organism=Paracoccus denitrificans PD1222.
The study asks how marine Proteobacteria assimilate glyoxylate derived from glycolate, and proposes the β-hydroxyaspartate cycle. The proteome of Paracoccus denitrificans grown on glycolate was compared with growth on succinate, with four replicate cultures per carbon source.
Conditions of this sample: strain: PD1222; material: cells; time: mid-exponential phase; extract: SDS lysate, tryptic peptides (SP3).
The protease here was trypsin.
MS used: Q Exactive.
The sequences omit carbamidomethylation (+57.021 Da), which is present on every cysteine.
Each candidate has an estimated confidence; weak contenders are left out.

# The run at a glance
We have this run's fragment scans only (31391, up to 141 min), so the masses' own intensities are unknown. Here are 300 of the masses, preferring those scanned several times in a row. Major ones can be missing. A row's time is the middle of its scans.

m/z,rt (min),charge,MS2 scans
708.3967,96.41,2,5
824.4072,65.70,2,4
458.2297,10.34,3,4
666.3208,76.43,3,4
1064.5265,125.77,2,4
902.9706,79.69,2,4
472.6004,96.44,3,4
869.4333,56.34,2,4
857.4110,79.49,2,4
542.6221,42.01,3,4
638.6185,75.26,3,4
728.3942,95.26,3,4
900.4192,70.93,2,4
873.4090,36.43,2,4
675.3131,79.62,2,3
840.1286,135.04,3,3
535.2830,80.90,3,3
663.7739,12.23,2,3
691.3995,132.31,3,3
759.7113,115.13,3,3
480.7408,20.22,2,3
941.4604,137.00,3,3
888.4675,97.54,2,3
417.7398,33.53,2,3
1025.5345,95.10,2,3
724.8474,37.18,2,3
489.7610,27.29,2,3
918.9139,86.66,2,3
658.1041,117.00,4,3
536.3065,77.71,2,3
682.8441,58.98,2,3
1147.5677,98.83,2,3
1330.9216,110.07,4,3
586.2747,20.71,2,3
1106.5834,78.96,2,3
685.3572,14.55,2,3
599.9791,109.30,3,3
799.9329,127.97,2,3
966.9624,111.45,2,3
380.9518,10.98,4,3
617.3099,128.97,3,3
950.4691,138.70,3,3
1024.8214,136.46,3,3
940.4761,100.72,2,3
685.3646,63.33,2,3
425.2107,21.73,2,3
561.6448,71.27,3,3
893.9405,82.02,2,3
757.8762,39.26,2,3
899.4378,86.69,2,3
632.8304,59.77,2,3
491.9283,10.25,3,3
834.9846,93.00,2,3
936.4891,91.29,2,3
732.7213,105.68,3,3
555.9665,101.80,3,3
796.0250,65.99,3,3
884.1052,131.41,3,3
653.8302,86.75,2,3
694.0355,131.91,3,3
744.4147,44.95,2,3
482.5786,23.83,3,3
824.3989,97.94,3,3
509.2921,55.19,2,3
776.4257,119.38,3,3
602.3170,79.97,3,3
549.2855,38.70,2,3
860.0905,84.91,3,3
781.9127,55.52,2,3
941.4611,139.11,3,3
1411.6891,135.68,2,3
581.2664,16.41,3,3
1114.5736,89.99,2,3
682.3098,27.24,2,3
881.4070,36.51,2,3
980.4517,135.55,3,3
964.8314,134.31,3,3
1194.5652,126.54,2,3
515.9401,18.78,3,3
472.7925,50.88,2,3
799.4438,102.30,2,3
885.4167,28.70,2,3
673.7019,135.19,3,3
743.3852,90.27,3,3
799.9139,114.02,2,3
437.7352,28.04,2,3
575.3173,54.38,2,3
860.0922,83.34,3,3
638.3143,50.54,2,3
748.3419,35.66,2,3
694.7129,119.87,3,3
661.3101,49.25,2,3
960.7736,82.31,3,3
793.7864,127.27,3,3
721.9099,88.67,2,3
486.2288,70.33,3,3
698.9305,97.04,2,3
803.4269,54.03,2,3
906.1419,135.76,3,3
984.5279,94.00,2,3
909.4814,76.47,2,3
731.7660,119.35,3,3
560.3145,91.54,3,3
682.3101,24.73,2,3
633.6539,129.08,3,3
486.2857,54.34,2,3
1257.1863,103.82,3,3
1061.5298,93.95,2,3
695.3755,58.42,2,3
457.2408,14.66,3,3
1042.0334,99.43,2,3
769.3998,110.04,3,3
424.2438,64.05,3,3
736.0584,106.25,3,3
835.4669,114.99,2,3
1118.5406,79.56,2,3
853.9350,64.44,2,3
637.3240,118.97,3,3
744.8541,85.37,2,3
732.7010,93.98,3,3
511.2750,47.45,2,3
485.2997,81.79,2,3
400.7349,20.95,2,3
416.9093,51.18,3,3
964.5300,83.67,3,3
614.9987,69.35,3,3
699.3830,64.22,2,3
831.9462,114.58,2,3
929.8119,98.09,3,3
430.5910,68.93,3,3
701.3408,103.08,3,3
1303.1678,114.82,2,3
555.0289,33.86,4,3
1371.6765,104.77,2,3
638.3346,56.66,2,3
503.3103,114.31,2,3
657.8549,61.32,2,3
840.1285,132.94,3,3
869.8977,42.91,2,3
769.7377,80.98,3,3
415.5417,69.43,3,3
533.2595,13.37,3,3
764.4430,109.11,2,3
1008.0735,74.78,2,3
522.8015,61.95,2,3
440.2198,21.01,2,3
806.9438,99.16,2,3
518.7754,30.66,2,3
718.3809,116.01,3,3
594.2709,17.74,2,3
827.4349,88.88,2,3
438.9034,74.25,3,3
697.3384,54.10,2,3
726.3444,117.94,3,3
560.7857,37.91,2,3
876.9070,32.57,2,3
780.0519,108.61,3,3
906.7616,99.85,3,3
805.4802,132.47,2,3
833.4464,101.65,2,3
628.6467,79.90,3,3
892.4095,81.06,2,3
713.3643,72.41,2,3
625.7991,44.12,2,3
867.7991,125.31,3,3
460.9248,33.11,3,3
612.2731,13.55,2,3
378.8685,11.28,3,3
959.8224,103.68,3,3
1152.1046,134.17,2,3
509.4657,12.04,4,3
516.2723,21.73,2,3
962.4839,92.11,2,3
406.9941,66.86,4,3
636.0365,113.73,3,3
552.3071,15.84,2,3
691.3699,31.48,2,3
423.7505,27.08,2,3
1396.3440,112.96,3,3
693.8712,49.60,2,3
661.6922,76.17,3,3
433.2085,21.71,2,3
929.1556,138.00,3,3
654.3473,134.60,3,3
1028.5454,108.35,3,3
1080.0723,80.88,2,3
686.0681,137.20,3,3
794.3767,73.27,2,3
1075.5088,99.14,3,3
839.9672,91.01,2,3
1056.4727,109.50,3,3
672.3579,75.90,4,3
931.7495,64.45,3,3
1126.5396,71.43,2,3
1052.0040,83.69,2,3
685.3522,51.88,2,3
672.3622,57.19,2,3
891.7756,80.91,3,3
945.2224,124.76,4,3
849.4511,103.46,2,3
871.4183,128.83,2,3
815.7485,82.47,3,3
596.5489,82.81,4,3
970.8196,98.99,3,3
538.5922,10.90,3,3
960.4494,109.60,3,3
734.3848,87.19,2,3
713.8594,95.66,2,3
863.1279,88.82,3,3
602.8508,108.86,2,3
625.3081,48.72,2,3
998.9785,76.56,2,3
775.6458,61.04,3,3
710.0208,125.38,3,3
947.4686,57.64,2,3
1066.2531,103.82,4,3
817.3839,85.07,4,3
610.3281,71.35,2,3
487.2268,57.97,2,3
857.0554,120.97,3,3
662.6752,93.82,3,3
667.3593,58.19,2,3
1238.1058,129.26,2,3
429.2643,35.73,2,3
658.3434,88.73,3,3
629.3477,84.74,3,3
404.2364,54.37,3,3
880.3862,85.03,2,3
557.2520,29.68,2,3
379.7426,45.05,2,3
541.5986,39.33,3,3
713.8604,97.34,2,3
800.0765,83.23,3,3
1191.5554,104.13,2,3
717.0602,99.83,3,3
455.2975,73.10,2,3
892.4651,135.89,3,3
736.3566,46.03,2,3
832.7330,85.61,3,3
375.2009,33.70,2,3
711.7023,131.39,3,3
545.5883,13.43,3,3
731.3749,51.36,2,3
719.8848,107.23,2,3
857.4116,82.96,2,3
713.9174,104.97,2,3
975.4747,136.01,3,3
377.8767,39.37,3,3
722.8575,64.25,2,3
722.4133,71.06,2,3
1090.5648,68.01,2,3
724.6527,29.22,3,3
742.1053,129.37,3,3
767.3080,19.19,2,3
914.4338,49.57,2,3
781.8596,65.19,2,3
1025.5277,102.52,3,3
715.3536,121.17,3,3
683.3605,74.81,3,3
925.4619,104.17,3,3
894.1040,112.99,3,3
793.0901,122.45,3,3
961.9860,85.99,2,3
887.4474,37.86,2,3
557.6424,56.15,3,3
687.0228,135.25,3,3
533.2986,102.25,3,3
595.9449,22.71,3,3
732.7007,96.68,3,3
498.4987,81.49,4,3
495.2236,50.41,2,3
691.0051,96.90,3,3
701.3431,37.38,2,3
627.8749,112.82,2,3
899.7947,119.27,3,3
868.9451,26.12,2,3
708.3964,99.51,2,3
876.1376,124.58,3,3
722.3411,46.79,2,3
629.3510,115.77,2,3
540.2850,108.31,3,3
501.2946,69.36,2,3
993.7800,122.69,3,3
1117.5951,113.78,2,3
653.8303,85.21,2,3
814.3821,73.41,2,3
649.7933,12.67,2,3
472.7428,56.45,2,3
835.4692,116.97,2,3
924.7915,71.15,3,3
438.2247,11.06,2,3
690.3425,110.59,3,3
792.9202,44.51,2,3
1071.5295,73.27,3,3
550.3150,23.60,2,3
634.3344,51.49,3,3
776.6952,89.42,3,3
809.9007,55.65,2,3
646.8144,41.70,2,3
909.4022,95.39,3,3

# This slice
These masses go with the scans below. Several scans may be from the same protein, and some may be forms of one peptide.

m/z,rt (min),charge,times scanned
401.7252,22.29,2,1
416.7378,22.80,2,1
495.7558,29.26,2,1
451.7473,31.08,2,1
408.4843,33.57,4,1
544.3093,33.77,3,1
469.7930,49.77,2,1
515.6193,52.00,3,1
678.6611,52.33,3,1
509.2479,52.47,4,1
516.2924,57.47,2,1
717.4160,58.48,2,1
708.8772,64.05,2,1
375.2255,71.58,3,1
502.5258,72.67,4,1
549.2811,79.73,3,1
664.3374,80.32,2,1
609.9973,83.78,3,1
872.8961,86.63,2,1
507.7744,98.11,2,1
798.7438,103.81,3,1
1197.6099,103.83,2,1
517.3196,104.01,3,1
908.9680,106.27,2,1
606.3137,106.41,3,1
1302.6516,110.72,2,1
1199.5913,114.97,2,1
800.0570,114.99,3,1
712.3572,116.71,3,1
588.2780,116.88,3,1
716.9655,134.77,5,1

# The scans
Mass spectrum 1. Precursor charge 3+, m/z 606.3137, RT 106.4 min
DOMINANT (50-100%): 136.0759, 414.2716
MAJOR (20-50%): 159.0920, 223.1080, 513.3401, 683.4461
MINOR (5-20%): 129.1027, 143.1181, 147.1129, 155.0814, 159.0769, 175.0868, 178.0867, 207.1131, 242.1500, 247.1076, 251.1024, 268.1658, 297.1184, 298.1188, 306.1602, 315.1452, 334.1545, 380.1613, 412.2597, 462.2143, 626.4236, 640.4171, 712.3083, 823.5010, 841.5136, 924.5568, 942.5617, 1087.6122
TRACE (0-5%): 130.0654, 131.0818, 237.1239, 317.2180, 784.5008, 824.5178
Putative IDs:
#1 YSFWQYTGTGIVPGIK: very high
From: Glycoside hydrolase, family 25 (Pden_2185, A1B433)
Annotation:
ion	m/z
Y immonium	136.0759
y(4)	414.2716
W immonium	159.0920
y(7)	683.4461
a(2)	223.1080
y(5)	513.3401
y(9)	841.5136
WQ internal	315.1452
b(2)	251.1024
b(3)-H2O	380.1613
FW internal	334.1545
y(11)-H2O	1087.6122
PGI internal	268.1658
y(1)	147.1129
PG internal	155.0814
y(9)-H2O	823.5010
b(5)	712.3083
y(10)-H2O	924.5568
FW-CO internal	306.1602
TG internal	159.0769
FWQ internal	462.2143
y(1)-H2O	129.1027
y(6)	626.4236
y(10)	942.5617
y(9)-H2O²⁺	412.2597
y(3)	317.2180
TG-CO internal	131.0818

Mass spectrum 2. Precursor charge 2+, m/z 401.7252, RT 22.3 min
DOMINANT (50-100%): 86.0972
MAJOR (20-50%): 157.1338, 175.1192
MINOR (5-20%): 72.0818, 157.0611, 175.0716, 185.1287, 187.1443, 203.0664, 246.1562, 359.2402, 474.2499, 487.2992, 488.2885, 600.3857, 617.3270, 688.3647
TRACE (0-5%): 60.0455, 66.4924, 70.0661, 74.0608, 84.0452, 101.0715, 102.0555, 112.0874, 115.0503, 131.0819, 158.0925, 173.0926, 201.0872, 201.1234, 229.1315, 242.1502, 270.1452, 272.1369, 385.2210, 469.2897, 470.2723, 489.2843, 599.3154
Putative IDs:
#1 SDIQIAR: very high
From: Formate--tetrahydrofolate ligase (fhs1, A1B1M8)
Annotation:
ion	m/z
L/I immonium	86.0972
y(1)	175.1192
IA-CO internal	157.1338
y(4)	487.2992
y(3)	359.2402
IA internal	185.1287
y(2)	246.1562
b(2)	203.0664
y(5)	600.3857
a(2)	175.0716
a(1)	60.0455
y(4)-NH3	470.2723
IQ internal	242.1502
Q immonium	101.0715
y(2)-NH3	229.1315
y(1)-NH3	158.0925
Q-NH3 immonium	84.0452
R-NH3 immonium	112.0874
y(4)-H2O	469.2897

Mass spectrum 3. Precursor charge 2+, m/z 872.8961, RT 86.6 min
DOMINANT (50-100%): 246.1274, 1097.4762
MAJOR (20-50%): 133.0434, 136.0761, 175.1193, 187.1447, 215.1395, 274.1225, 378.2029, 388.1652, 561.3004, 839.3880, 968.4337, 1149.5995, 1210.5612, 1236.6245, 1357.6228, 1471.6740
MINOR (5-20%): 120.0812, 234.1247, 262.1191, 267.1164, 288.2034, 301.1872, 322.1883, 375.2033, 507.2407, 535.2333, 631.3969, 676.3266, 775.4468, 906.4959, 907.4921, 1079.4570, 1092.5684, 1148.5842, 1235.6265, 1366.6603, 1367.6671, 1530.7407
Putative IDs:
#1 CINFLEEYDSGEIR: very high
From: Amino acid ABC transporter ATP-binding protein, PAAT family (Pden_0719, A1AZY7)
Annotation:
ion	m/z
a(2)	246.1274
y(9)	1097.4762
b(3)	388.1652
b(2)	274.1225
y(10)	1210.5612
y(12)	1471.6740
y(5)	561.3004
Y immonium	136.0761
y(8)	968.4337
y(7)	839.3880
a(1)	133.0434
y(11)	1357.6228
y(1)	175.1193
b(4)	535.2333
y(2)	288.2034
INF internal	375.2033
y(6)	676.3266
NF-CO internal	234.1247
NF internal	262.1191
F immonium	120.0812
y(9)-H2O	1079.4570
a(4)	507.2407

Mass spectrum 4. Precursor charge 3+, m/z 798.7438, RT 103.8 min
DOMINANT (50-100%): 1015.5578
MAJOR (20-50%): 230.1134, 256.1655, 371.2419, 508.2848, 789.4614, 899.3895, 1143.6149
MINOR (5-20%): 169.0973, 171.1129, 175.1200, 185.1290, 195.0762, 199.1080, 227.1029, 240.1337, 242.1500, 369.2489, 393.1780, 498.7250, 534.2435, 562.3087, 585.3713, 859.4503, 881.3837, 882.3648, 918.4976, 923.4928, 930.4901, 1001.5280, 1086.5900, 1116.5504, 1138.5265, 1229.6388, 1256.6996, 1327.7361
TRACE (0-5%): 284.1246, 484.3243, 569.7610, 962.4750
Putative IDs:
#1 TQYSFSANPAALGAPEGFTIPVR: very high
From: Formate--tetrahydrofolate ligase (fhs1, A1B1M8)
Annotation:
ion	m/z
y(9)	1015.5578
y(11)	1143.6149
b(2)	230.1134
AAL internal	256.1655
y(3)	371.2419
y(7)	789.4614
b(8)	899.3895
y(9)²⁺	508.2848
y(8)	918.4976
AL internal	185.1290
PAA internal	240.1337
y(1)	175.1200
PE internal	227.1029
y(12)	1256.6996
y(10)	1086.5900
b(8)-H2O	881.3837
PA internal	169.0973
y(13)	1327.7361
b(8)-NH3	882.3648
PE-CO internal	199.1080
y(5)	585.3713
ALG internal	242.1500
y(20)²⁺	1001.5280
LG internal	171.1129
b(3)	393.1780
b(11)	1138.5265
PEG internal	284.1246
y(4)	484.3243

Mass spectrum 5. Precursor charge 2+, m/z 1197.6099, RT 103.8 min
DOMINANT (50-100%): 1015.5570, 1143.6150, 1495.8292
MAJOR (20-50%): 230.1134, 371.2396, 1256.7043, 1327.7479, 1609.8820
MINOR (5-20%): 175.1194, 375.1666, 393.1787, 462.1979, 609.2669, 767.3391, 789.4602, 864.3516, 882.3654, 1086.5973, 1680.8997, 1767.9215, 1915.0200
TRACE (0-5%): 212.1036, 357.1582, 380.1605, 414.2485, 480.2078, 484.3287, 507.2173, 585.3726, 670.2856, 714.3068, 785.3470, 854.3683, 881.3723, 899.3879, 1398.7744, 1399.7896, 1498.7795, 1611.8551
The same neutral mass as scan 4, at another charge and at about the same time. Recurring here: scan 4's y(4), y(5), y(7), y(9), y(10), y(11), y(12) and y(13).
Putative IDs:
#1 TQYSFSANPAALGAPEGFTIPVR: very high
From: Formate--tetrahydrofolate ligase (fhs1, A1B1M8)
Annotation:
ion	m/z
y(15)	1495.8292
y(11)	1143.6150
y(9)	1015.5570
y(12)	1256.7043
y(3)	371.2396
b(2)	230.1134
y(16)	1609.8820
y(13)	1327.7479
y(18)	1767.9215
y(7)	789.4602
y(10)	1086.5973
y(17)	1680.8997
b(3)	393.1787
b(8)-NH3	882.3654
y(1)	175.1194
b(5)-H2O	609.2669
b(4)-H2O	462.1979
b(7)-H2O	767.3391
b(3)-H2O	375.1666
y(19)	1915.0200
y(14) isotope	1399.7896
y(14)	1398.7744
b(7)	785.3470
b(8)	899.3879
y(5)	585.3726
y(4)	484.3287
b(6)	714.3068
b(8)-H2O	881.3723
b(4)	480.2078
b(2)-H2O	212.1036

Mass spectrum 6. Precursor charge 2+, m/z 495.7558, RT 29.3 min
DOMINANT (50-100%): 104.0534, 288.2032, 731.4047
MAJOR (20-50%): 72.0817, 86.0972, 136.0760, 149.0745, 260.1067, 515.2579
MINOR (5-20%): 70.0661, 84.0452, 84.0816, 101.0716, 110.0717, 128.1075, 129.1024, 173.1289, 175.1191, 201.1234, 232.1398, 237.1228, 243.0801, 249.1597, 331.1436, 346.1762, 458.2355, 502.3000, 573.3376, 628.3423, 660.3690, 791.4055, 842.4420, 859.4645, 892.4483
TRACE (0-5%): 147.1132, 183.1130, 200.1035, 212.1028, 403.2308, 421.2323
Putative IDs:
#1 MQASAVDIR: very high
From: Amino acid ABC transporter ATP-binding protein, PAAT family (Pden_0719, A1AZY7)
Annotation:
ion	m/z
M immonium	104.0534
y(2)	288.2032
y(7)	731.4047
L/I immonium	86.0972
V immonium	72.0817
b(2)	260.1067
y(6)	660.3690
y(1)	175.1191
b(2)-NH3	243.0801
y(8)-NH3	842.4420
Q-NH3 immonium	84.0452
b(3)	331.1436
y(5)	573.3376
y(4)	502.3000
y(8)	859.4645
Q immonium	101.0716
y(8)-H2O²⁺	421.2323
y(3)	403.2308
QA internal	200.1035
Likely also present: VTYLGPEGR/2 at m/z 496.26, with b(2) 201.1234, y(2) 232.1398, y(4) 458.2355, y(5) 515.2579, y(6) 628.3423, y(7) 791.4055, y(8) 892.4483

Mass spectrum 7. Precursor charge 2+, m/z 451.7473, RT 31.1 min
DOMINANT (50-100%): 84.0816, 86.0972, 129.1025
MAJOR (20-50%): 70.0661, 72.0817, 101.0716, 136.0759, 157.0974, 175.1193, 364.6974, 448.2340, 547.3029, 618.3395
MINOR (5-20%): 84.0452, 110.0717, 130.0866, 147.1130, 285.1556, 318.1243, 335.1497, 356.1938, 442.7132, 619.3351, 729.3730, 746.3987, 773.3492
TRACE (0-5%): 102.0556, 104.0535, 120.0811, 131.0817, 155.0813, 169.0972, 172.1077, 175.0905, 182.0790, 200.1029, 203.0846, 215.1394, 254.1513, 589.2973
Putative IDs:
#1 GVQAVLCR: very high
From: Formate--tetrahydrofolate ligase (fhs1, A1B1M8)
Annotation:
ion	m/z
a(2)	129.1025
L/I immonium	86.0972
V immonium	72.0817
Q immonium	101.0716
y(5)	618.3395
y(3)	448.2340
b(2)	157.0974
y(4)	547.3029
y(1)	175.1193
y(6)	746.3987
b(3)	285.1556
y(2)	335.1497
Q-NH3 immonium	84.0452
y(6)-NH3	729.3730
b(4)	356.1938
y(2)-NH3	318.1243
QA internal	200.1029
QA-CO internal	172.1077

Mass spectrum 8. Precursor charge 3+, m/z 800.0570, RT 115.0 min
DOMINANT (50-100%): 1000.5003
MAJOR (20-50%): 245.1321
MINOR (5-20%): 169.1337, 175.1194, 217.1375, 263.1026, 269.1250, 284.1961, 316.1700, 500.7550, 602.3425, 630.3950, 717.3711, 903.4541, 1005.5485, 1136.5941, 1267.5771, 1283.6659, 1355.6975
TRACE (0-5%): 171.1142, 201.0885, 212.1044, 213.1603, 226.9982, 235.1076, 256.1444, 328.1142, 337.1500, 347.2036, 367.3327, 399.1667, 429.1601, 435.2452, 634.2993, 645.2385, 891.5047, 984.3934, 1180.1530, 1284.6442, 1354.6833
Putative IDs:
#1 LGLPDDTTDAGQTLPWDWQLR: high
From: Transcriptional regulator AbiEi antitoxin N-terminal domain-containing protein (Pden_1965, A1B3G3)
Annotation:
ion	m/z
y(7)	1000.5003
y(7)²⁺	500.7550
y(4)	602.3425
y(1)	175.1194
y(5)	717.3711
y(6)	903.4541
b(13)-H2O	1267.5771
b(3)	284.1961
PDDTTD internal	645.2385
PDDT internal	429.1601
b(2)	171.1142
PDD internal	328.1142
PWD internal	399.1667
Likely also present: LMAFMNNFGLITAR/2 at m/z 799.92, with b(2) 245.1321, b(3) 316.1700, y(3) 347.2036, y(6) 630.3950, y(8) 891.5047, y(9) 1005.5485, y(10) 1136.5941, y(11) 1283.6659

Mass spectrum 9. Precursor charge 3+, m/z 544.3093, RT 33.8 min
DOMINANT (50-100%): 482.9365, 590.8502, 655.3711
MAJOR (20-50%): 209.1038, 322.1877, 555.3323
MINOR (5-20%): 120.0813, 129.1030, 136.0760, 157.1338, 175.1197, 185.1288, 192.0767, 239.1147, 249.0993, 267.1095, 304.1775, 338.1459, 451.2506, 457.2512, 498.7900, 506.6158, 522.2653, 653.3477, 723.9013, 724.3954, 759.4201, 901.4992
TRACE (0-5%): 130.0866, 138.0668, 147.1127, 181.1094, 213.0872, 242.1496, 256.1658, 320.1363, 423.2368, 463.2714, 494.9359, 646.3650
Putative IDs:
#1 IAHEAIAALAGRPQGR: very high
From: Formate--tetrahydrofolate ligase (fhs1, A1B1M8)
Annotation:
ion	m/z
y(13)²⁺	655.3711
y(12)²⁺	590.8502
y(14)³⁺	482.9365
b(3)	322.1877
y(11)²⁺	555.3323
AH internal	209.1038
HE internal	267.1095
y(14)²⁺	723.9013
y(10)²⁺	498.7900
a(2)	157.1338
y(15)³⁺	506.6158
y(4)	457.2512
AHE internal	338.1459
b(2)	185.1288
y(15)²⁺	759.4201
HE-CO internal	239.1147
y(6)-NH3	653.3477
b(3)-H2O	304.1775
y(1)	175.1197
HE-H2O internal	249.0993
b(5)	522.2653
y(9)²⁺	463.2714
LAG internal	242.1496
AHE-H2O internal	320.1363
AIA internal	256.1658
AH-CO internal	181.1094
y(13)-H2O²⁺	646.3650

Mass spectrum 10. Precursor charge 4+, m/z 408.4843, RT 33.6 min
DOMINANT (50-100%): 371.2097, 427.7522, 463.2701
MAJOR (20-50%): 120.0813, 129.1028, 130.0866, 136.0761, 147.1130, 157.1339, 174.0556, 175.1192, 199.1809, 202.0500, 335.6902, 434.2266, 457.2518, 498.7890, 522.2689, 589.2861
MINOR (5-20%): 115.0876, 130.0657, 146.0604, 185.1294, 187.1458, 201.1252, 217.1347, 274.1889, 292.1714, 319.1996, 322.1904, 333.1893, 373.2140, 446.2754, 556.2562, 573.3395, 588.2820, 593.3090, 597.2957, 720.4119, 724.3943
Same neutral mass as scan 9, in a different charge state and at about the same time. Shared peaks include that scan's b(2), b(3), b(5), y(1), y(4), y(9)²⁺ and y(10)²⁺.
Putative IDs:
#1 IAHEAIAALAGRPQGR: very high
From: Formate--tetrahydrofolate ligase (fhs1, A1B1M8)
Annotation:
ion	m/z
y(7)²⁺	371.2097
y(8)²⁺	427.7522
y(9)²⁺	463.2701
y(1)	175.1192
b(5)	522.2689
a(2)	157.1339
y(6)²⁺	335.6902
y(4)	457.2518
y(10)²⁺	498.7890
b(2)	185.1294
b(3)	322.1904

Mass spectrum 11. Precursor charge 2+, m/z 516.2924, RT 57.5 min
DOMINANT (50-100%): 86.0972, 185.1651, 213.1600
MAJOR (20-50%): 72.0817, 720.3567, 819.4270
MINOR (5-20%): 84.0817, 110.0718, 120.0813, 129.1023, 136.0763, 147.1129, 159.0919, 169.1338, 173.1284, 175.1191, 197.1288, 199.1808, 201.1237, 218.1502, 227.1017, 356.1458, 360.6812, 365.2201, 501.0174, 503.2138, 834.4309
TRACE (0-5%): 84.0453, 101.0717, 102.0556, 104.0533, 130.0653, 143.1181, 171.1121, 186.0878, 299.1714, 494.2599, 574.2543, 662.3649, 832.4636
Putative IDs:
#1 IVVPEEFAK: very high
From: Transcriptional regulator AbiEi antitoxin N-terminal domain-containing protein (Pden_1965, A1B3G3)
Annotation:
ion	m/z
L/I immonium	86.0972
b(2)	213.1600
a(2)	185.1651
V immonium	72.0817
y(6)	720.3567
y(7)	819.4270
VP-CO internal	169.1338
F immonium	120.0813
y(1)-H2O	129.1023
PEE internal	356.1458
y(6)²⁺	360.6812
VP internal	197.1288
y(1)	147.1129
y(2)	218.1502
PEEF internal	503.2138
y(3)	365.2201
y(2)-NH3	201.1237
K-NH3 immonium	84.0817
PE internal	227.1017
E-H2O immonium	84.0453
y(4)	494.2599
PEEFA internal	574.2543
E immonium	102.0556

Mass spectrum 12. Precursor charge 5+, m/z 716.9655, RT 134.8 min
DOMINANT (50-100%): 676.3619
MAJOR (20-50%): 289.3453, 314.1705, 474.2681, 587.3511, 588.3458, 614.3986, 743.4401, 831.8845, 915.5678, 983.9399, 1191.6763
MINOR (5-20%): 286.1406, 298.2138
Putative IDs:
#1 AILEAIDELPDHESFHNLDMVFESLTTLRPK: low
From: Transcriptional regulator AbiEi antitoxin N-terminal domain-containing protein (Pden_1965, A1B3G3), if the peptide is right
Annotation:
ion	m/z
y(8)	915.5678
y(10)	1191.6763
LEA internal	314.1705
y(5)	614.3986
b(3)	298.2138

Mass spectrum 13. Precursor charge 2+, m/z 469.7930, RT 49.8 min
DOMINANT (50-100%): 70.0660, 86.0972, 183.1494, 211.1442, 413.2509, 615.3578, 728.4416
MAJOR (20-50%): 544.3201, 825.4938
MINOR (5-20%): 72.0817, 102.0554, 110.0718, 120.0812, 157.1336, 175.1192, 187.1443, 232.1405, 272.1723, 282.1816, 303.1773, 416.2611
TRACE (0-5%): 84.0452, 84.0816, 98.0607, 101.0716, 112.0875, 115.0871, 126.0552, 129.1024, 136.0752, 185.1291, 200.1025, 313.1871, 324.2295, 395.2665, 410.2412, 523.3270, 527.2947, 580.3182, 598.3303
Putative IDs:
#1 LPIAQIAGR: very high
From: Formate--tetrahydrofolate ligase (fhs1, A1B1M8)
Annotation:
ion	m/z
y(6)	615.3578
a(2)	183.1494
P immonium	70.0660
L/I immonium	86.0972
b(2)	211.1442
y(8)²⁺	413.2509
y(7)	728.4416
y(5)	544.3201
y(8)	825.4938
y(4)	416.2611
y(3)	303.1773
PIA internal	282.1816
y(1)	175.1192
IA-CO internal	157.1336
y(2)	232.1405
PIAQ internal	410.2412
b(3)	324.2295
IAQ internal	313.1871
b(4)	395.2665
y(5)-NH3	527.2947
y(6)-NH3	598.3303
b(5)	523.3270
Q-NH3 immonium	84.0452
Q immonium	101.0716
IA internal	185.1291
AQ internal	200.1025
R-NH3 immonium	112.0875

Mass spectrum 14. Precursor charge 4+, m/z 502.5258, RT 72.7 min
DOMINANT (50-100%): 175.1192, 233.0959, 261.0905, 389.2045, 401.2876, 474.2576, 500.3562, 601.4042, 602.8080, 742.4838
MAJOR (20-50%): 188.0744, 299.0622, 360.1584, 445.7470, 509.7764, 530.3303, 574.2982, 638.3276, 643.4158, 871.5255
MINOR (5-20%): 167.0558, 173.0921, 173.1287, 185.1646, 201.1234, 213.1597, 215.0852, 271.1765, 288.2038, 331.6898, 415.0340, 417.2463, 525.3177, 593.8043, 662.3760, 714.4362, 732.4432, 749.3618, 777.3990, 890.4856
Putative IDs:
#1 RPVTAHDLGAEGAMTVLLR: very high
From: Formate--tetrahydrofolate ligase (fhs1, A1B1M8)
Annotation:
ion	m/z
b(12)²⁺	602.8080
y(5)	601.4042
y(3)	401.2876
b(9)²⁺	474.2576
b(7)²⁺	389.2045
y(1)	175.1192
y(4)	500.3562
MT internal	233.0959
b(13)²⁺	638.3276
b(10)²⁺	509.7764
b(11)²⁺	574.2982
b(8)²⁺	445.7470
y(6)	732.4432
y(2)	288.2038
VT-CO internal	173.1287
VT internal	201.1234
b(7)	777.3990
VL-CO internal	185.1646
b(5)	525.3177
b(12)-H2O²⁺	593.8043
y(6)-H2O	714.4362
VL internal	213.1597
y(2)-NH3	271.1765
b(6)²⁺	331.6898
b(8)	890.4856
b(6)	662.3760
TA internal	173.0921
MT-H2O internal	215.0852

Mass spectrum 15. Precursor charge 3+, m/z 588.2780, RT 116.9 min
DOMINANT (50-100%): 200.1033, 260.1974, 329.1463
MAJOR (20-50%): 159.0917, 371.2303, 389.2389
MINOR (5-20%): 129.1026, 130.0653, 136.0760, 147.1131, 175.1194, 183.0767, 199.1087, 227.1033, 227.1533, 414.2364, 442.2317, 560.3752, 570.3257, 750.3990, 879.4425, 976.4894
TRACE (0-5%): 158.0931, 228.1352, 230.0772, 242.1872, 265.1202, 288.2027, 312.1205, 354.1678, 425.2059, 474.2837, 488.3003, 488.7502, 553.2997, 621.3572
Putative IDs:
#1 DNNLGSWPEEFWLR: very high
From: Glycoside hydrolase, family 25 (Pden_2185, A1B433)
Annotation:
ion	m/z
W immonium	159.0917
y(1)	175.1194
y(7)	976.4894
y(5)	750.3990
y(6)	879.4425
y(7)²⁺	488.7502
b(2)	230.0772
y(4)	621.3572
y(2)	288.2027
y(3)	474.2837
y(1)-NH3	158.0931

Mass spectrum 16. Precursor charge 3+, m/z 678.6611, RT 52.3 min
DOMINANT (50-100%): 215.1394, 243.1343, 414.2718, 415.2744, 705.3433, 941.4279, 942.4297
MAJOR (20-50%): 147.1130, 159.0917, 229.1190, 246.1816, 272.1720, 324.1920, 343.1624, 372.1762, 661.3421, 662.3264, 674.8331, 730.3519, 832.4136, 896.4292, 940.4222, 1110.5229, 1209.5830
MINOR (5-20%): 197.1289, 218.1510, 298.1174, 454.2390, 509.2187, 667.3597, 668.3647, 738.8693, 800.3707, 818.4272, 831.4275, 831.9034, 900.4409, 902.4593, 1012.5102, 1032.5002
Putative IDs:
#1 LEEWQAAGHGHLPVCMAK: very high
From: Formate--tetrahydrofolate ligase (fhs1, A1B1M8)
Annotation:
ion	m/z
a(2)	215.1394
b(2)	243.1343
y(6)	705.3433
y(1)	147.1130
b(3)	372.1762
W immonium	159.0917
y(14)-NH3²⁺	730.3519
y(13)²⁺	674.8331
y(16)²⁺	896.4292
y(15)²⁺	831.9034
y(4)	509.2187
PV internal	197.1289
y(7)	818.4272
y(9)	1012.5102
y(2)	218.1510
y(14)²⁺	738.8693

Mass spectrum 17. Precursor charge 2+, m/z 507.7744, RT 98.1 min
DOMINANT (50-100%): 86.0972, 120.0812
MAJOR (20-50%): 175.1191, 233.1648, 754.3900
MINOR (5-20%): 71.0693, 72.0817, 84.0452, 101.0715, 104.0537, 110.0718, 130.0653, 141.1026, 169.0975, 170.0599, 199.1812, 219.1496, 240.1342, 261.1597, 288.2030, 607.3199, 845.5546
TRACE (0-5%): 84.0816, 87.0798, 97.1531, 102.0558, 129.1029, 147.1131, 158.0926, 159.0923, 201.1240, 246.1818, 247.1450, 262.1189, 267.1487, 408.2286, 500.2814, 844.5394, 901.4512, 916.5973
Putative IDs:
#1 LFFVFADR: very high
From: Transcriptional regulator AbiEi antitoxin N-terminal domain-containing protein (Pden_1965, A1B3G3)
Annotation:
ion	m/z
L/I immonium	86.0972
F immonium	120.0812
a(2)	233.1648
y(6)	754.3900
y(1)	175.1191
b(2)	261.1597
y(5)	607.3199
V immonium	72.0817
FV-CO internal	219.1496
y(1)-NH3	158.0926
y(7)	901.4512
FV internal	247.1450
b(3)	408.2286

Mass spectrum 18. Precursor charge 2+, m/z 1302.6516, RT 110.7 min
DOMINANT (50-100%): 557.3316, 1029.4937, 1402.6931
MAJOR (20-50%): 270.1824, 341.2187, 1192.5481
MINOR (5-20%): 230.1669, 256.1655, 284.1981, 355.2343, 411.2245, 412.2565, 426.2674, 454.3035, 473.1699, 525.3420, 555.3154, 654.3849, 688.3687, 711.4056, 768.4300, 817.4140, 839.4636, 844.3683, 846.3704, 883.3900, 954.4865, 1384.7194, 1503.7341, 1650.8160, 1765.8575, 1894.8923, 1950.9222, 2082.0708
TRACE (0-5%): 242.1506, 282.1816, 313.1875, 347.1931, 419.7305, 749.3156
Putative IDs:
#1 AVVALAEGGADFTPLYPDEMPLAEK: very high
From: Formate--tetrahydrofolate ligase (fhs1, A1B1M8)
Annotation:
ion	m/z
y(9)	1029.4937
y(12)	1402.6931
y(5)	557.3316
b(4)	341.2187
y(10)	1192.5481
b(3)	270.1824
VALA internal	355.2343
y(6)	688.3687
y(13)	1503.7341
y(7)	817.4140
b(5)	454.3035
b(9)	768.4300
y(18)	1950.9222
b(6)	525.3420
y(14)	1650.8160
b(10)	839.4636
b(7)	654.3849
b(11)	954.4865
PLAE internal	411.2245
PDEM internal	473.1699
y(15)	1765.8575
ALA internal	256.1655
b(8)	711.4056
VAL internal	284.1981
y(3)	347.1931
PLA internal	282.1816

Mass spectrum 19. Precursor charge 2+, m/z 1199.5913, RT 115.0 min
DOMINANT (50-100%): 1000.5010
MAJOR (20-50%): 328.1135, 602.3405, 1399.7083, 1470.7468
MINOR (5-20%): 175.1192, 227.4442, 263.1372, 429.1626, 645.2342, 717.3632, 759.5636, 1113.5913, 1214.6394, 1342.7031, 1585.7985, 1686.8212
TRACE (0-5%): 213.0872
Same neutral mass as scan 8, at another charge and at about the same time. The peaks in common include that scan's y(1), y(4), y(5) and y(7).
Putative IDs:
#1 LGLPDDTTDAGQTLPWDWQLR: very high
From: Transcriptional regulator AbiEi antitoxin N-terminal domain-containing protein (Pden_1965, A1B3G3)
Annotation:
ion	m/z
y(7)	1000.5010
y(4)	602.3405
PDD internal	328.1135
y(11)	1399.7083
y(12)	1470.7468
y(9)	1214.6394
y(1)	175.1192
y(8)	1113.5913
PDDTTD internal	645.2342
y(14)	1686.8212
y(5)	717.3632
y(10)	1342.7031
y(13)	1585.7985
PDDT internal	429.1626
PD internal	213.0872

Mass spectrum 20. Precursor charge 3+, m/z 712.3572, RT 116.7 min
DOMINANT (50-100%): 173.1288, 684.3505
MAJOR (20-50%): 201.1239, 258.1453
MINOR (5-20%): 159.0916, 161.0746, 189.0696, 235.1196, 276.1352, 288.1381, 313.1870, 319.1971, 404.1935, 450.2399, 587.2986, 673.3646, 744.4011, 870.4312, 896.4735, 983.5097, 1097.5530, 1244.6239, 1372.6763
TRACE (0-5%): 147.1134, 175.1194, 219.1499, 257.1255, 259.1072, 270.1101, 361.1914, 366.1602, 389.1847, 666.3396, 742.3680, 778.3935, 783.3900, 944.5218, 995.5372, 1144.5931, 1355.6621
Putative IDs:
#1 SIGMVFQQFNLWPHMTAK: very high
From: Amino acid ABC transporter ATP-binding protein, PAAT family (Pden_0719, A1AZY7)
Annotation:
ion	m/z
a(2)	173.1288
y(6)	684.3505
b(3)	258.1453
b(2)	201.1239
y(7)	870.4312
GM internal	189.0696
GMV internal	288.1381
FQ internal	276.1352
y(10)	1244.6239
y(5)	587.2986
y(9)	1097.5530
W immonium	159.0916
y(4)	450.2399
y(3)	319.1971
PH internal	235.1196
FQQ internal	404.1935
y(8)	983.5097
y(11)	1372.6763
GM-CO internal	161.0746
y(12)-NH3²⁺	742.3680
y(6)-H2O	666.3396
QQ internal	257.1255
b(4)	389.1847
y(11)-NH3	1355.6621
a(4)	361.1914
PHM internal	366.1602
y(1)	147.1134

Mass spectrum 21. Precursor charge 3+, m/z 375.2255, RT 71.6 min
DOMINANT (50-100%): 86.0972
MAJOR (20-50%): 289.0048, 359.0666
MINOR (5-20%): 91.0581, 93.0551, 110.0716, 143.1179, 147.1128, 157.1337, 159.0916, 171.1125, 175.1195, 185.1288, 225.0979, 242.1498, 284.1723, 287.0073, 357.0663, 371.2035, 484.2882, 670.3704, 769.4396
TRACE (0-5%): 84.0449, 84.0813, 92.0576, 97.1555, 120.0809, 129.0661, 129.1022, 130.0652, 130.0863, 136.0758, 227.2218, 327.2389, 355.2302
Putative IDs:
#1 LAGLVWLSHK: very high
From: Periplasmic binding protein (Pden_0866, A1B0D3)
Annotation:
ion	m/z
L/I immonium	86.0972
b(3)	242.1498
y(5)	670.3704
a(2)	157.1337
W immonium	159.0916
y(6)	769.4396
y(3)	371.2035
GL-CO internal	143.1179
SH internal	225.0979
y(4)	484.2882
y(2)	284.1723
b(2)	185.1288
H immonium	110.0716
y(1)	147.1128
GL internal	171.1125
K-NH3 immonium	84.0813
y(1)-NH3	130.0863
y(1)-H2O	129.1022
a(4)	327.2389
b(4)	355.2302
AG internal	129.0661

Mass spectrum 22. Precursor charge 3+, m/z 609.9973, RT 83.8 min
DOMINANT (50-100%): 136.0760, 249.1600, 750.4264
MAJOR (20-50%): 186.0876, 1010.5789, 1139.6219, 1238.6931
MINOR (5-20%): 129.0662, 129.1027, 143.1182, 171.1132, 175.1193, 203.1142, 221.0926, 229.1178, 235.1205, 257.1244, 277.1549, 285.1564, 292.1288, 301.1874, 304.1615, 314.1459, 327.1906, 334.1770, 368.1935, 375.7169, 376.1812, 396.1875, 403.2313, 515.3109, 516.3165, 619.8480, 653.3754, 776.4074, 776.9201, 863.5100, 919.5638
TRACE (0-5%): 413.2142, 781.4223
Putative IDs:
#1 IYGAGQVEFLPHIVER: very high
From: Formate--tetrahydrofolate ligase (fhs1, A1B1M8)
Annotation:
ion	m/z
y(6)	750.4264
Y immonium	136.0760
a(2)	249.1600
y(9)	1139.6219
GQ internal	186.0876
y(8)	1010.5789
y(10)	1238.6931
y(7)	863.5100
b(2)	277.1549
b(3)	334.1770
y(6)²⁺	375.7169
y(3)	403.2313
GAGQ internal	314.1459
YG internal	221.0926
y(1)	175.1193
GA internal	129.0662
y(4)	516.3165
y(5)	653.3754
AGQ internal	257.1244
VE internal	229.1178
y(10)²⁺	619.8480
y(5)²⁺	327.1906
y(2)	304.1615
YGA internal	292.1288
GQV internal	285.1564
PH internal	235.1205

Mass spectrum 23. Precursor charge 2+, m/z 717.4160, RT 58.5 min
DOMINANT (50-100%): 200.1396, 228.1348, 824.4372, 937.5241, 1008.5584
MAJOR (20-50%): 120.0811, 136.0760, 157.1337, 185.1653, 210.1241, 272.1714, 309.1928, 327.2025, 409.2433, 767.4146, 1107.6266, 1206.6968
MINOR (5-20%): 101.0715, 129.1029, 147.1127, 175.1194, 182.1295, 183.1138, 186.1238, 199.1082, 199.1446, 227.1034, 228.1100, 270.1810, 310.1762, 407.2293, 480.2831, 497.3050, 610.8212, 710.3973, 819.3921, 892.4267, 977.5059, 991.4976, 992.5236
Putative IDs:
#1 QVVVALGGPANGVPR: very high
From: Formate--tetrahydrofolate ligase (fhs1, A1B1M8)
Annotation:
ion	m/z
y(9)	824.4372
b(2)	228.1348
y(11)	1008.5584
a(2)	200.1396
y(10)	937.5241
b(3)	327.2025
y(13)	1206.6968
y(12)	1107.6266
y(8)	767.4146
b(4)-NH3	409.2433
y(2)	272.1714
b(2)-H2O	210.1241
b(3)-H2O	309.1928
b(3)-NH3	310.1762
y(7)	710.3973
b(5)-NH3	480.2831
VV internal	199.1446
y(1)	175.1194
b(5)	497.3050
VVA internal	270.1810
a(1)	101.0715

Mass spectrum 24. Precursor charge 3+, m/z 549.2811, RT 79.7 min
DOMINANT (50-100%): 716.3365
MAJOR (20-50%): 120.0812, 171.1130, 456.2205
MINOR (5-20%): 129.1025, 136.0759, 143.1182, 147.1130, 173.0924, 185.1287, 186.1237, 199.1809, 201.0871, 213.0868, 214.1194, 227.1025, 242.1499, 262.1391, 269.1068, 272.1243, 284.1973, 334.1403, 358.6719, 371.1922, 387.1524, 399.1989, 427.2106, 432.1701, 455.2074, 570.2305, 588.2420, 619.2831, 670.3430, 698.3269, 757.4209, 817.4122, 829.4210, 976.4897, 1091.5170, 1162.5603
Putative IDs:
#1 LGLAEADFLPYGHDK: very high
From: Formate--tetrahydrofolate ligase (fhs1, A1B1M8)
Annotation:
ion	m/z
y(6)	716.3365
F immonium	120.0812
b(2)	171.1130
y(4)	456.2205
y(6)²⁺	358.6719
a(2)	143.1182
AE internal	201.0871
y(5)	619.2831
b(7)	670.3430
PYGHD internal	570.2305
y(7)	829.4210
AE-CO internal	173.0924
y(3)	399.1989
GLA internal	242.1499
b(3)	284.1973
y(1)	147.1130
PYGH internal	455.2074
y(6)-H2O	698.3269
y(10)	1162.5603
LA internal	185.1287
Y immonium	136.0759
y(8)	976.4897
AEAD internal	387.1524
b(8)	817.4122
ADF internal	334.1403
y(2)	262.1391
y(9)	1091.5170
y(1)-H2O	129.1025
AEA internal	272.1243
GLAE internal	371.1922

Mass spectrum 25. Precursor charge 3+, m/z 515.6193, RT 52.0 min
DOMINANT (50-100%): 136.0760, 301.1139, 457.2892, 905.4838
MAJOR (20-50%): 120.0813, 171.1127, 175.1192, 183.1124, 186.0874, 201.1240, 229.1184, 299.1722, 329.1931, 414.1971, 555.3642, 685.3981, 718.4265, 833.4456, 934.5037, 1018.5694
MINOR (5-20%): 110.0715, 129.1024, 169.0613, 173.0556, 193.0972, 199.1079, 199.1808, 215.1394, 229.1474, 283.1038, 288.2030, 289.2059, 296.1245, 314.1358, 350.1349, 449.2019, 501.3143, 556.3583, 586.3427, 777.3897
Putative IDs:
#1 IDGQLIGYEVPGRK: very high
From: Amino acid ABC transporter ATP-binding protein, PAAT family (Pden_0719, A1AZY7)
Annotation:
ion	m/z
y(4)	457.2892
y(8)	905.4838
Y immonium	136.0760
DGQ internal	301.1139
GQ internal	186.0874
b(2)	229.1184
a(2)	201.1240
b(4)	414.1971
GQL internal	299.1722
y(6)	685.3981
y(9)	1018.5694
IG internal	171.1127
y(5)	556.3583
y(1)-H2O	129.1024
y(4)²⁺	229.1474
GYEV internal	449.2019
GYE internal	350.1349
DG internal	173.0556

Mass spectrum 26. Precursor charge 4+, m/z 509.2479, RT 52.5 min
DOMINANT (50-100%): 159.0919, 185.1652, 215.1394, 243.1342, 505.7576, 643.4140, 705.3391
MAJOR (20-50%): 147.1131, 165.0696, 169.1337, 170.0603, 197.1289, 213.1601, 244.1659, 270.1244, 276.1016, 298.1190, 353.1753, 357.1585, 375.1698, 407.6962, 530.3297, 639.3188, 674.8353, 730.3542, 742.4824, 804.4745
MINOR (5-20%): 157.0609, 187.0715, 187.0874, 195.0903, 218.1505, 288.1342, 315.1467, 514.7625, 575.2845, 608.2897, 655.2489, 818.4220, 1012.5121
The same neutral mass as scan 16, in a different charge state and at about the same time. Recurring here: that scan's b(2), y(1), y(2), y(6), y(7), y(9) and y(13)²⁺.
Putative IDs:
#1 LEEWQAAGHGHLPVCMAK: very high
From: Formate--tetrahydrofolate ligase (fhs1, A1B1M8)
Annotation:
ion	m/z
a(2)	215.1394
y(6)	705.3391
W immonium	159.0919
b(2)	243.1342
y(13)²⁺	674.8353
y(14)-NH3²⁺	730.3542
y(6)²⁺	353.1753
y(1)	147.1131
PV-CO internal	169.1337
PVC internal	357.1585
y(12)²⁺	639.3188
PV internal	197.1289
y(2)	218.1505
WQ internal	315.1467
y(10)²⁺	575.2845
y(7)	818.4220
y(9)	1012.5121
y(5)	608.2897

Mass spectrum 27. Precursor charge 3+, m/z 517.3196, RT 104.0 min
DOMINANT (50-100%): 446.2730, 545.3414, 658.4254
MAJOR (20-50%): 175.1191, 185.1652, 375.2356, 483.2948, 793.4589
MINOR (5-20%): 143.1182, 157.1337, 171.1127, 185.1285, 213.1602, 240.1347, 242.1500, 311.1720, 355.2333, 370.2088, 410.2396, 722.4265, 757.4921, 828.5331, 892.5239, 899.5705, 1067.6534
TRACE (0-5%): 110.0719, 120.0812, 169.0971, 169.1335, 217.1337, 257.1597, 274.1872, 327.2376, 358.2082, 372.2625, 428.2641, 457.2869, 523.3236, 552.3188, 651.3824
Putative IDs:
#1 LAGLQPAAAVLVATVR: very high
From: Formate--tetrahydrofolate ligase (fhs1, A1B1M8)
Annotation:
ion	m/z
y(5)	545.3414
y(4)	446.2730
y(6)	658.4254
y(1)	175.1191
b(5)	483.2948
VL-CO internal	185.1652
b(9)	793.4589
y(3)	375.2356
b(3)	242.1500
y(7)	757.4921
b(10)	892.5239
b(2)	185.1285
VL internal	213.1602
b(8)	722.4265
GL internal	171.1127
PAAA internal	311.1720
a(2)	157.1337
y(9)	899.5705
GL-CO internal	143.1182
y(8)	828.5331
b(4)	355.2333
PAA internal	240.1347
y(11)	1067.6534
LQPA internal	410.2396
AGLQ internal	370.2088
a(4)	327.2376
PAAAVL internal	523.3236
y(4)-H2O	428.2641
PA internal	169.0971
y(2)-NH3	257.1597
y(2)	274.1872
b(7)	651.3824
y(3)-NH3	358.2082

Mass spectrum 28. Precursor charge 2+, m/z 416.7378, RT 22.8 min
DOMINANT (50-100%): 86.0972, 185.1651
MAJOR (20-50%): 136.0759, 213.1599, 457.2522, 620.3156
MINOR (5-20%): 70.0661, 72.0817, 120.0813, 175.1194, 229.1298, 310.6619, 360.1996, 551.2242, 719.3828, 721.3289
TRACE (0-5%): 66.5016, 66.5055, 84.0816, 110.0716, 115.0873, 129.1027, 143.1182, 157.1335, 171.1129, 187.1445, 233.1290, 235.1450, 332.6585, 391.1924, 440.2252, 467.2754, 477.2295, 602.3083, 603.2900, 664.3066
Putative IDs:
#1 IVYPGQR: very high
From: Glycoside hydrolase, family 25 (Pden_2185, A1B433)
Annotation:
ion	m/z
L/I immonium	86.0972
a(2)	185.1651
y(5)	620.3156
y(4)	457.2522
Y immonium	136.0759
b(2)	213.1599
V immonium	72.0817
y(4)²⁺	229.1298
y(1)	175.1194
y(6)	719.3828
P immonium	70.0661
y(5)²⁺	310.6619
y(3)	360.1996
y(4)-NH3	440.2252
y(5)-NH3	603.2900
Likely also present: LGLCSER/2 at m/z 417.71, with b(2) 171.1129, y(3) 391.1924, y(4) 551.2242, y(5) 664.3066, y(6) 721.3289

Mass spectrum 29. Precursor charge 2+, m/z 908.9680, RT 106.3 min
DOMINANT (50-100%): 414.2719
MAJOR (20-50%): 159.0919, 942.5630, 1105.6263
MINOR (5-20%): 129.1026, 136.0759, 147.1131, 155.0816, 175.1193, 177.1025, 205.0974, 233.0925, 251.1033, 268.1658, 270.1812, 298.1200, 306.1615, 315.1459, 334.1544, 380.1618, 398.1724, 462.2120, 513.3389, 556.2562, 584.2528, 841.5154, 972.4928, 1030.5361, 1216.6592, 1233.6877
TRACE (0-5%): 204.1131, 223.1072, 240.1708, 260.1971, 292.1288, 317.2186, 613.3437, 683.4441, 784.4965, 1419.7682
The same neutral mass as scan 1, in a different charge state and at about the same time. The peaks in common include scan 1's b(2), y(1), y(3), y(4), y(5), y(7), y(9) and y(10).
Putative IDs:
#1 YSFWQYTGTGIVPGIK: very high
From: Glycoside hydrolase, family 25 (Pden_2185, A1B433)
Annotation:
ion	m/z
y(4)	414.2719
y(11)	1105.6263
W immonium	159.0919
y(10)	942.5630
b(3)-H2O	380.1618
y(9)	841.5154
y(5)	513.3389
WQ internal	315.1459
y(12)	1233.6877
Y immonium	136.0759
PGI internal	268.1658
FW internal	334.1544
PG internal	155.0816
b(2)	251.1033
y(12)-NH3	1216.6592
b(2)-H2O	233.0925
a(4)	556.2562
FW-CO internal	306.1615
b(4)	584.2528
y(1)	147.1131
FWQ internal	462.2120
y(1)-H2O	129.1026
b(3)	398.1724
GIV internal	270.1812
y(13)	1419.7682
y(7)	683.4441
y(2)	260.1971
QY internal	292.1288
y(8)	784.4965
a(2)	223.1072
y(3)	317.2186

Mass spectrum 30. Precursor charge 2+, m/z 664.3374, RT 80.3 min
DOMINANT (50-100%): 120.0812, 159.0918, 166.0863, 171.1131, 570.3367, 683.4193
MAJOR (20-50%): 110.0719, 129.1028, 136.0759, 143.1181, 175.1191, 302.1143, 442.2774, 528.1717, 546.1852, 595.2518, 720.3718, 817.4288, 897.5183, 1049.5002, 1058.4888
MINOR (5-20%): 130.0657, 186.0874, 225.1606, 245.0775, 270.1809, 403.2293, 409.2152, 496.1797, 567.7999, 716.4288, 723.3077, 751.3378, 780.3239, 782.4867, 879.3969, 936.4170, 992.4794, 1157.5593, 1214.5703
Putative IDs:
#1 IGVDADGHVQGLF: high
From: Formate--tetrahydrofolate ligase (fhs1, A1B1M8)
Annotation:
ion	m/z
b(2)	171.1131
F immonium	120.0812
y(1)	166.0863
H immonium	110.0719
b(11)	1049.5002
a(2)	143.1181
y(10)	1058.4888
y(12)	1214.5703
b(10)	992.4794
b(3)	270.1809
y(11)	1157.5593
Likely also present: EDWDVIGAPGLR/2 at m/z 664.34, with y(1) 175.1191, b(2) 245.0775, y(4) 442.2774, b(4) 546.1852, y(6) 570.3367, y(7) 683.4193, y(8) 782.4867, y(9) 897.5183

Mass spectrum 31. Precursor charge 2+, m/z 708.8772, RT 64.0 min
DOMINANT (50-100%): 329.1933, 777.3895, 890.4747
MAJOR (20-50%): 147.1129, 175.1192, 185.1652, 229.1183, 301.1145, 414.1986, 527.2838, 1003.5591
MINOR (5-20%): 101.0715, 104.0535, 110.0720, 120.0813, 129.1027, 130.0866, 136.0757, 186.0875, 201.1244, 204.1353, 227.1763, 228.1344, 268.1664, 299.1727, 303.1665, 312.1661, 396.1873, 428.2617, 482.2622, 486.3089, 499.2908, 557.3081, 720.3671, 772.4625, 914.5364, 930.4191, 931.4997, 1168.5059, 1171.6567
Compared with scan 25, the neutral mass is about 128.10 Da lighter. Shared peaks include scan 25's b(2) and b(4). Moved by the same mass: that scan's y(4) to 329.1933 (y(3) here), y(5) to 428.2617 (y(4) here), y(6) to 557.3081 (y(5) here), y(8) to 777.3895 (y(7) here), y(9) to 890.4747 (y(8) here).
Putative IDs:
#1 IDGQLIGYEVPGR: very high
From: Amino acid ABC transporter ATP-binding protein, PAAT family (Pden_0719, A1AZY7)
Annotation:
ion	m/z
y(7)	777.3895
y(3)	329.1933
y(8)	890.4747
b(4)	414.1986
DGQ internal	301.1145
y(9)	1003.5591
b(2)	229.1183
y(1)	175.1192
b(5)	527.2838
GQ internal	186.0875
y(4)	428.2617
y(6)	720.3671
GQL internal	299.1727
Q immonium	101.0715
y(3)-NH3	312.1661
y(5)	557.3081
a(2)	201.1244
b(4)-H2O	396.1873
a(5)	499.2908
LI internal	227.1763
Y immonium	136.0757

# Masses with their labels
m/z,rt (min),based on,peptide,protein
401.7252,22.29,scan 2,SDIQIAR,fhs1
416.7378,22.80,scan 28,IVYPGQR,"Glycoside hydrolase, family 25 (A1B433)"
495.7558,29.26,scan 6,MQASAVDIR,"Amino acid ABC transporter ATP-binding protein, PAAT family (A1AZY7)"
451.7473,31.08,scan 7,GVQAVLCR,fhs1
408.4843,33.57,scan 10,IAHEAIAALAGRPQGR,fhs1
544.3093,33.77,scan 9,IAHEAIAALAGRPQGR,fhs1
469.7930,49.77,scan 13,LPIAQIAGR,fhs1
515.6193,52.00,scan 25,IDGQLIGYEVPGRK,"Amino acid ABC transporter ATP-binding protein, PAAT family (A1AZY7)"
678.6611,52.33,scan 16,LEEWQAAGHGHLPVCMAK,fhs1
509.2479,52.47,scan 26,LEEWQAAGHGHLPVCMAK,fhs1
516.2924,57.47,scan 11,IVVPEEFAK,Transcriptional regulator AbiEi antitoxin N-terminal domain-containing protein (A1B3G3)
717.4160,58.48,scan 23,QVVVALGGPANGVPR,fhs1
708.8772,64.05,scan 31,IDGQLIGYEVPGR,"Amino acid ABC transporter ATP-binding protein, PAAT family (A1AZY7)"
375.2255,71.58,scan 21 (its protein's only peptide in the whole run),LAGLVWLSHK,Periplasmic binding protein (A1B0D3) (rests on one peptide)
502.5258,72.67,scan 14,RPVTAHDLGAEGAMTVLLR,fhs1
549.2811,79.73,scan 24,LGLAEADFLPYGHDK,fhs1
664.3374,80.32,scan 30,IGVDADGHVQGLF,fhs1
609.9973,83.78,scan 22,IYGAGQVEFLPHIVER,fhs1
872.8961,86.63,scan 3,CINFLEEYDSGEIR,"Amino acid ABC transporter ATP-binding protein, PAAT family (A1AZY7)"
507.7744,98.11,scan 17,LFFVFADR,Transcriptional regulator AbiEi antitoxin N-terminal domain-containing protein (A1B3G3)
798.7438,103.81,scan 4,TQYSFSANPAALGAPEGFTIPVR,fhs1
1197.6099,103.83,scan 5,TQYSFSANPAALGAPEGFTIPVR,fhs1
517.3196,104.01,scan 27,LAGLQPAAAVLVATVR,fhs1
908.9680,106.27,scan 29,YSFWQYTGTGIVPGIK,"Glycoside hydrolase, family 25 (A1B433)"
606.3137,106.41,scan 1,YSFWQYTGTGIVPGIK,"Glycoside hydrolase, family 25 (A1B433)"
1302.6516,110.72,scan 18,AVVALAEGGADFTPLYPDEMPLAEK,fhs1
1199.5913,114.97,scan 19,LGLPDDTTDAGQTLPWDWQLR,Transcriptional regulator AbiEi antitoxin N-terminal domain-containing protein (A1B3G3)
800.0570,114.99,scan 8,LGLPDDTTDAGQTLPWDWQLR,Transcriptional regulator AbiEi antitoxin N-terminal domain-containing protein (A1B3G3)
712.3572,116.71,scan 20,SIGMVFQQFNLWPHMTAK,"Amino acid ABC transporter ATP-binding protein, PAAT family (A1AZY7)"
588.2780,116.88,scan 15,DNNLGSWPEEFWLR,"Glycoside hydrolase, family 25 (A1B433)"
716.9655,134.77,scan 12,AILEAIDELPDHESFHNLDMVFESLTTLRPK (uncertain),"Transcriptional regulator AbiEi antitoxin N-terminal domain-containing protein (A1B3G3), if the peptide is right"

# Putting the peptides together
- Scans 1, 15, 28 and 29: 3 peptides of Glycoside hydrolase, family 25 (Pden_2185, A1B433). These scans cover residues 193-206 and 214-236 of its 260 residues.
- Scans 2, 4, 5, 7, 9, 10, 13, 14, 16, 18, 22, 23, 24, 26, 27 and 30: 13 peptides of Formate--tetrahydrofolate ligase (fhs1, A1B1M8). These scans cover residues 3-9, 14-37, 40-55, 176-190, 231-249, 317-332, 400-407, 422-446, 454-510 and 543-555 of its 555 residues.
- Scans 3, 6, 20, 25 and 31: 5 peptides of Amino acid ABC transporter ATP-binding protein, PAAT family (Pden_0719, A1AZY7). These scans cover residues 1-9, 50-77 and 89-106 of its 256 residues.
- Scans 8, 11, 17 and 19: 3 peptides of Transcriptional regulator AbiEi antitoxin N-terminal domain-containing protein (Pden_1965, A1B3G3). These scans cover residues 142-162, 216-223 and 258-266 of its 273 residues. Scan 12 may belong here too.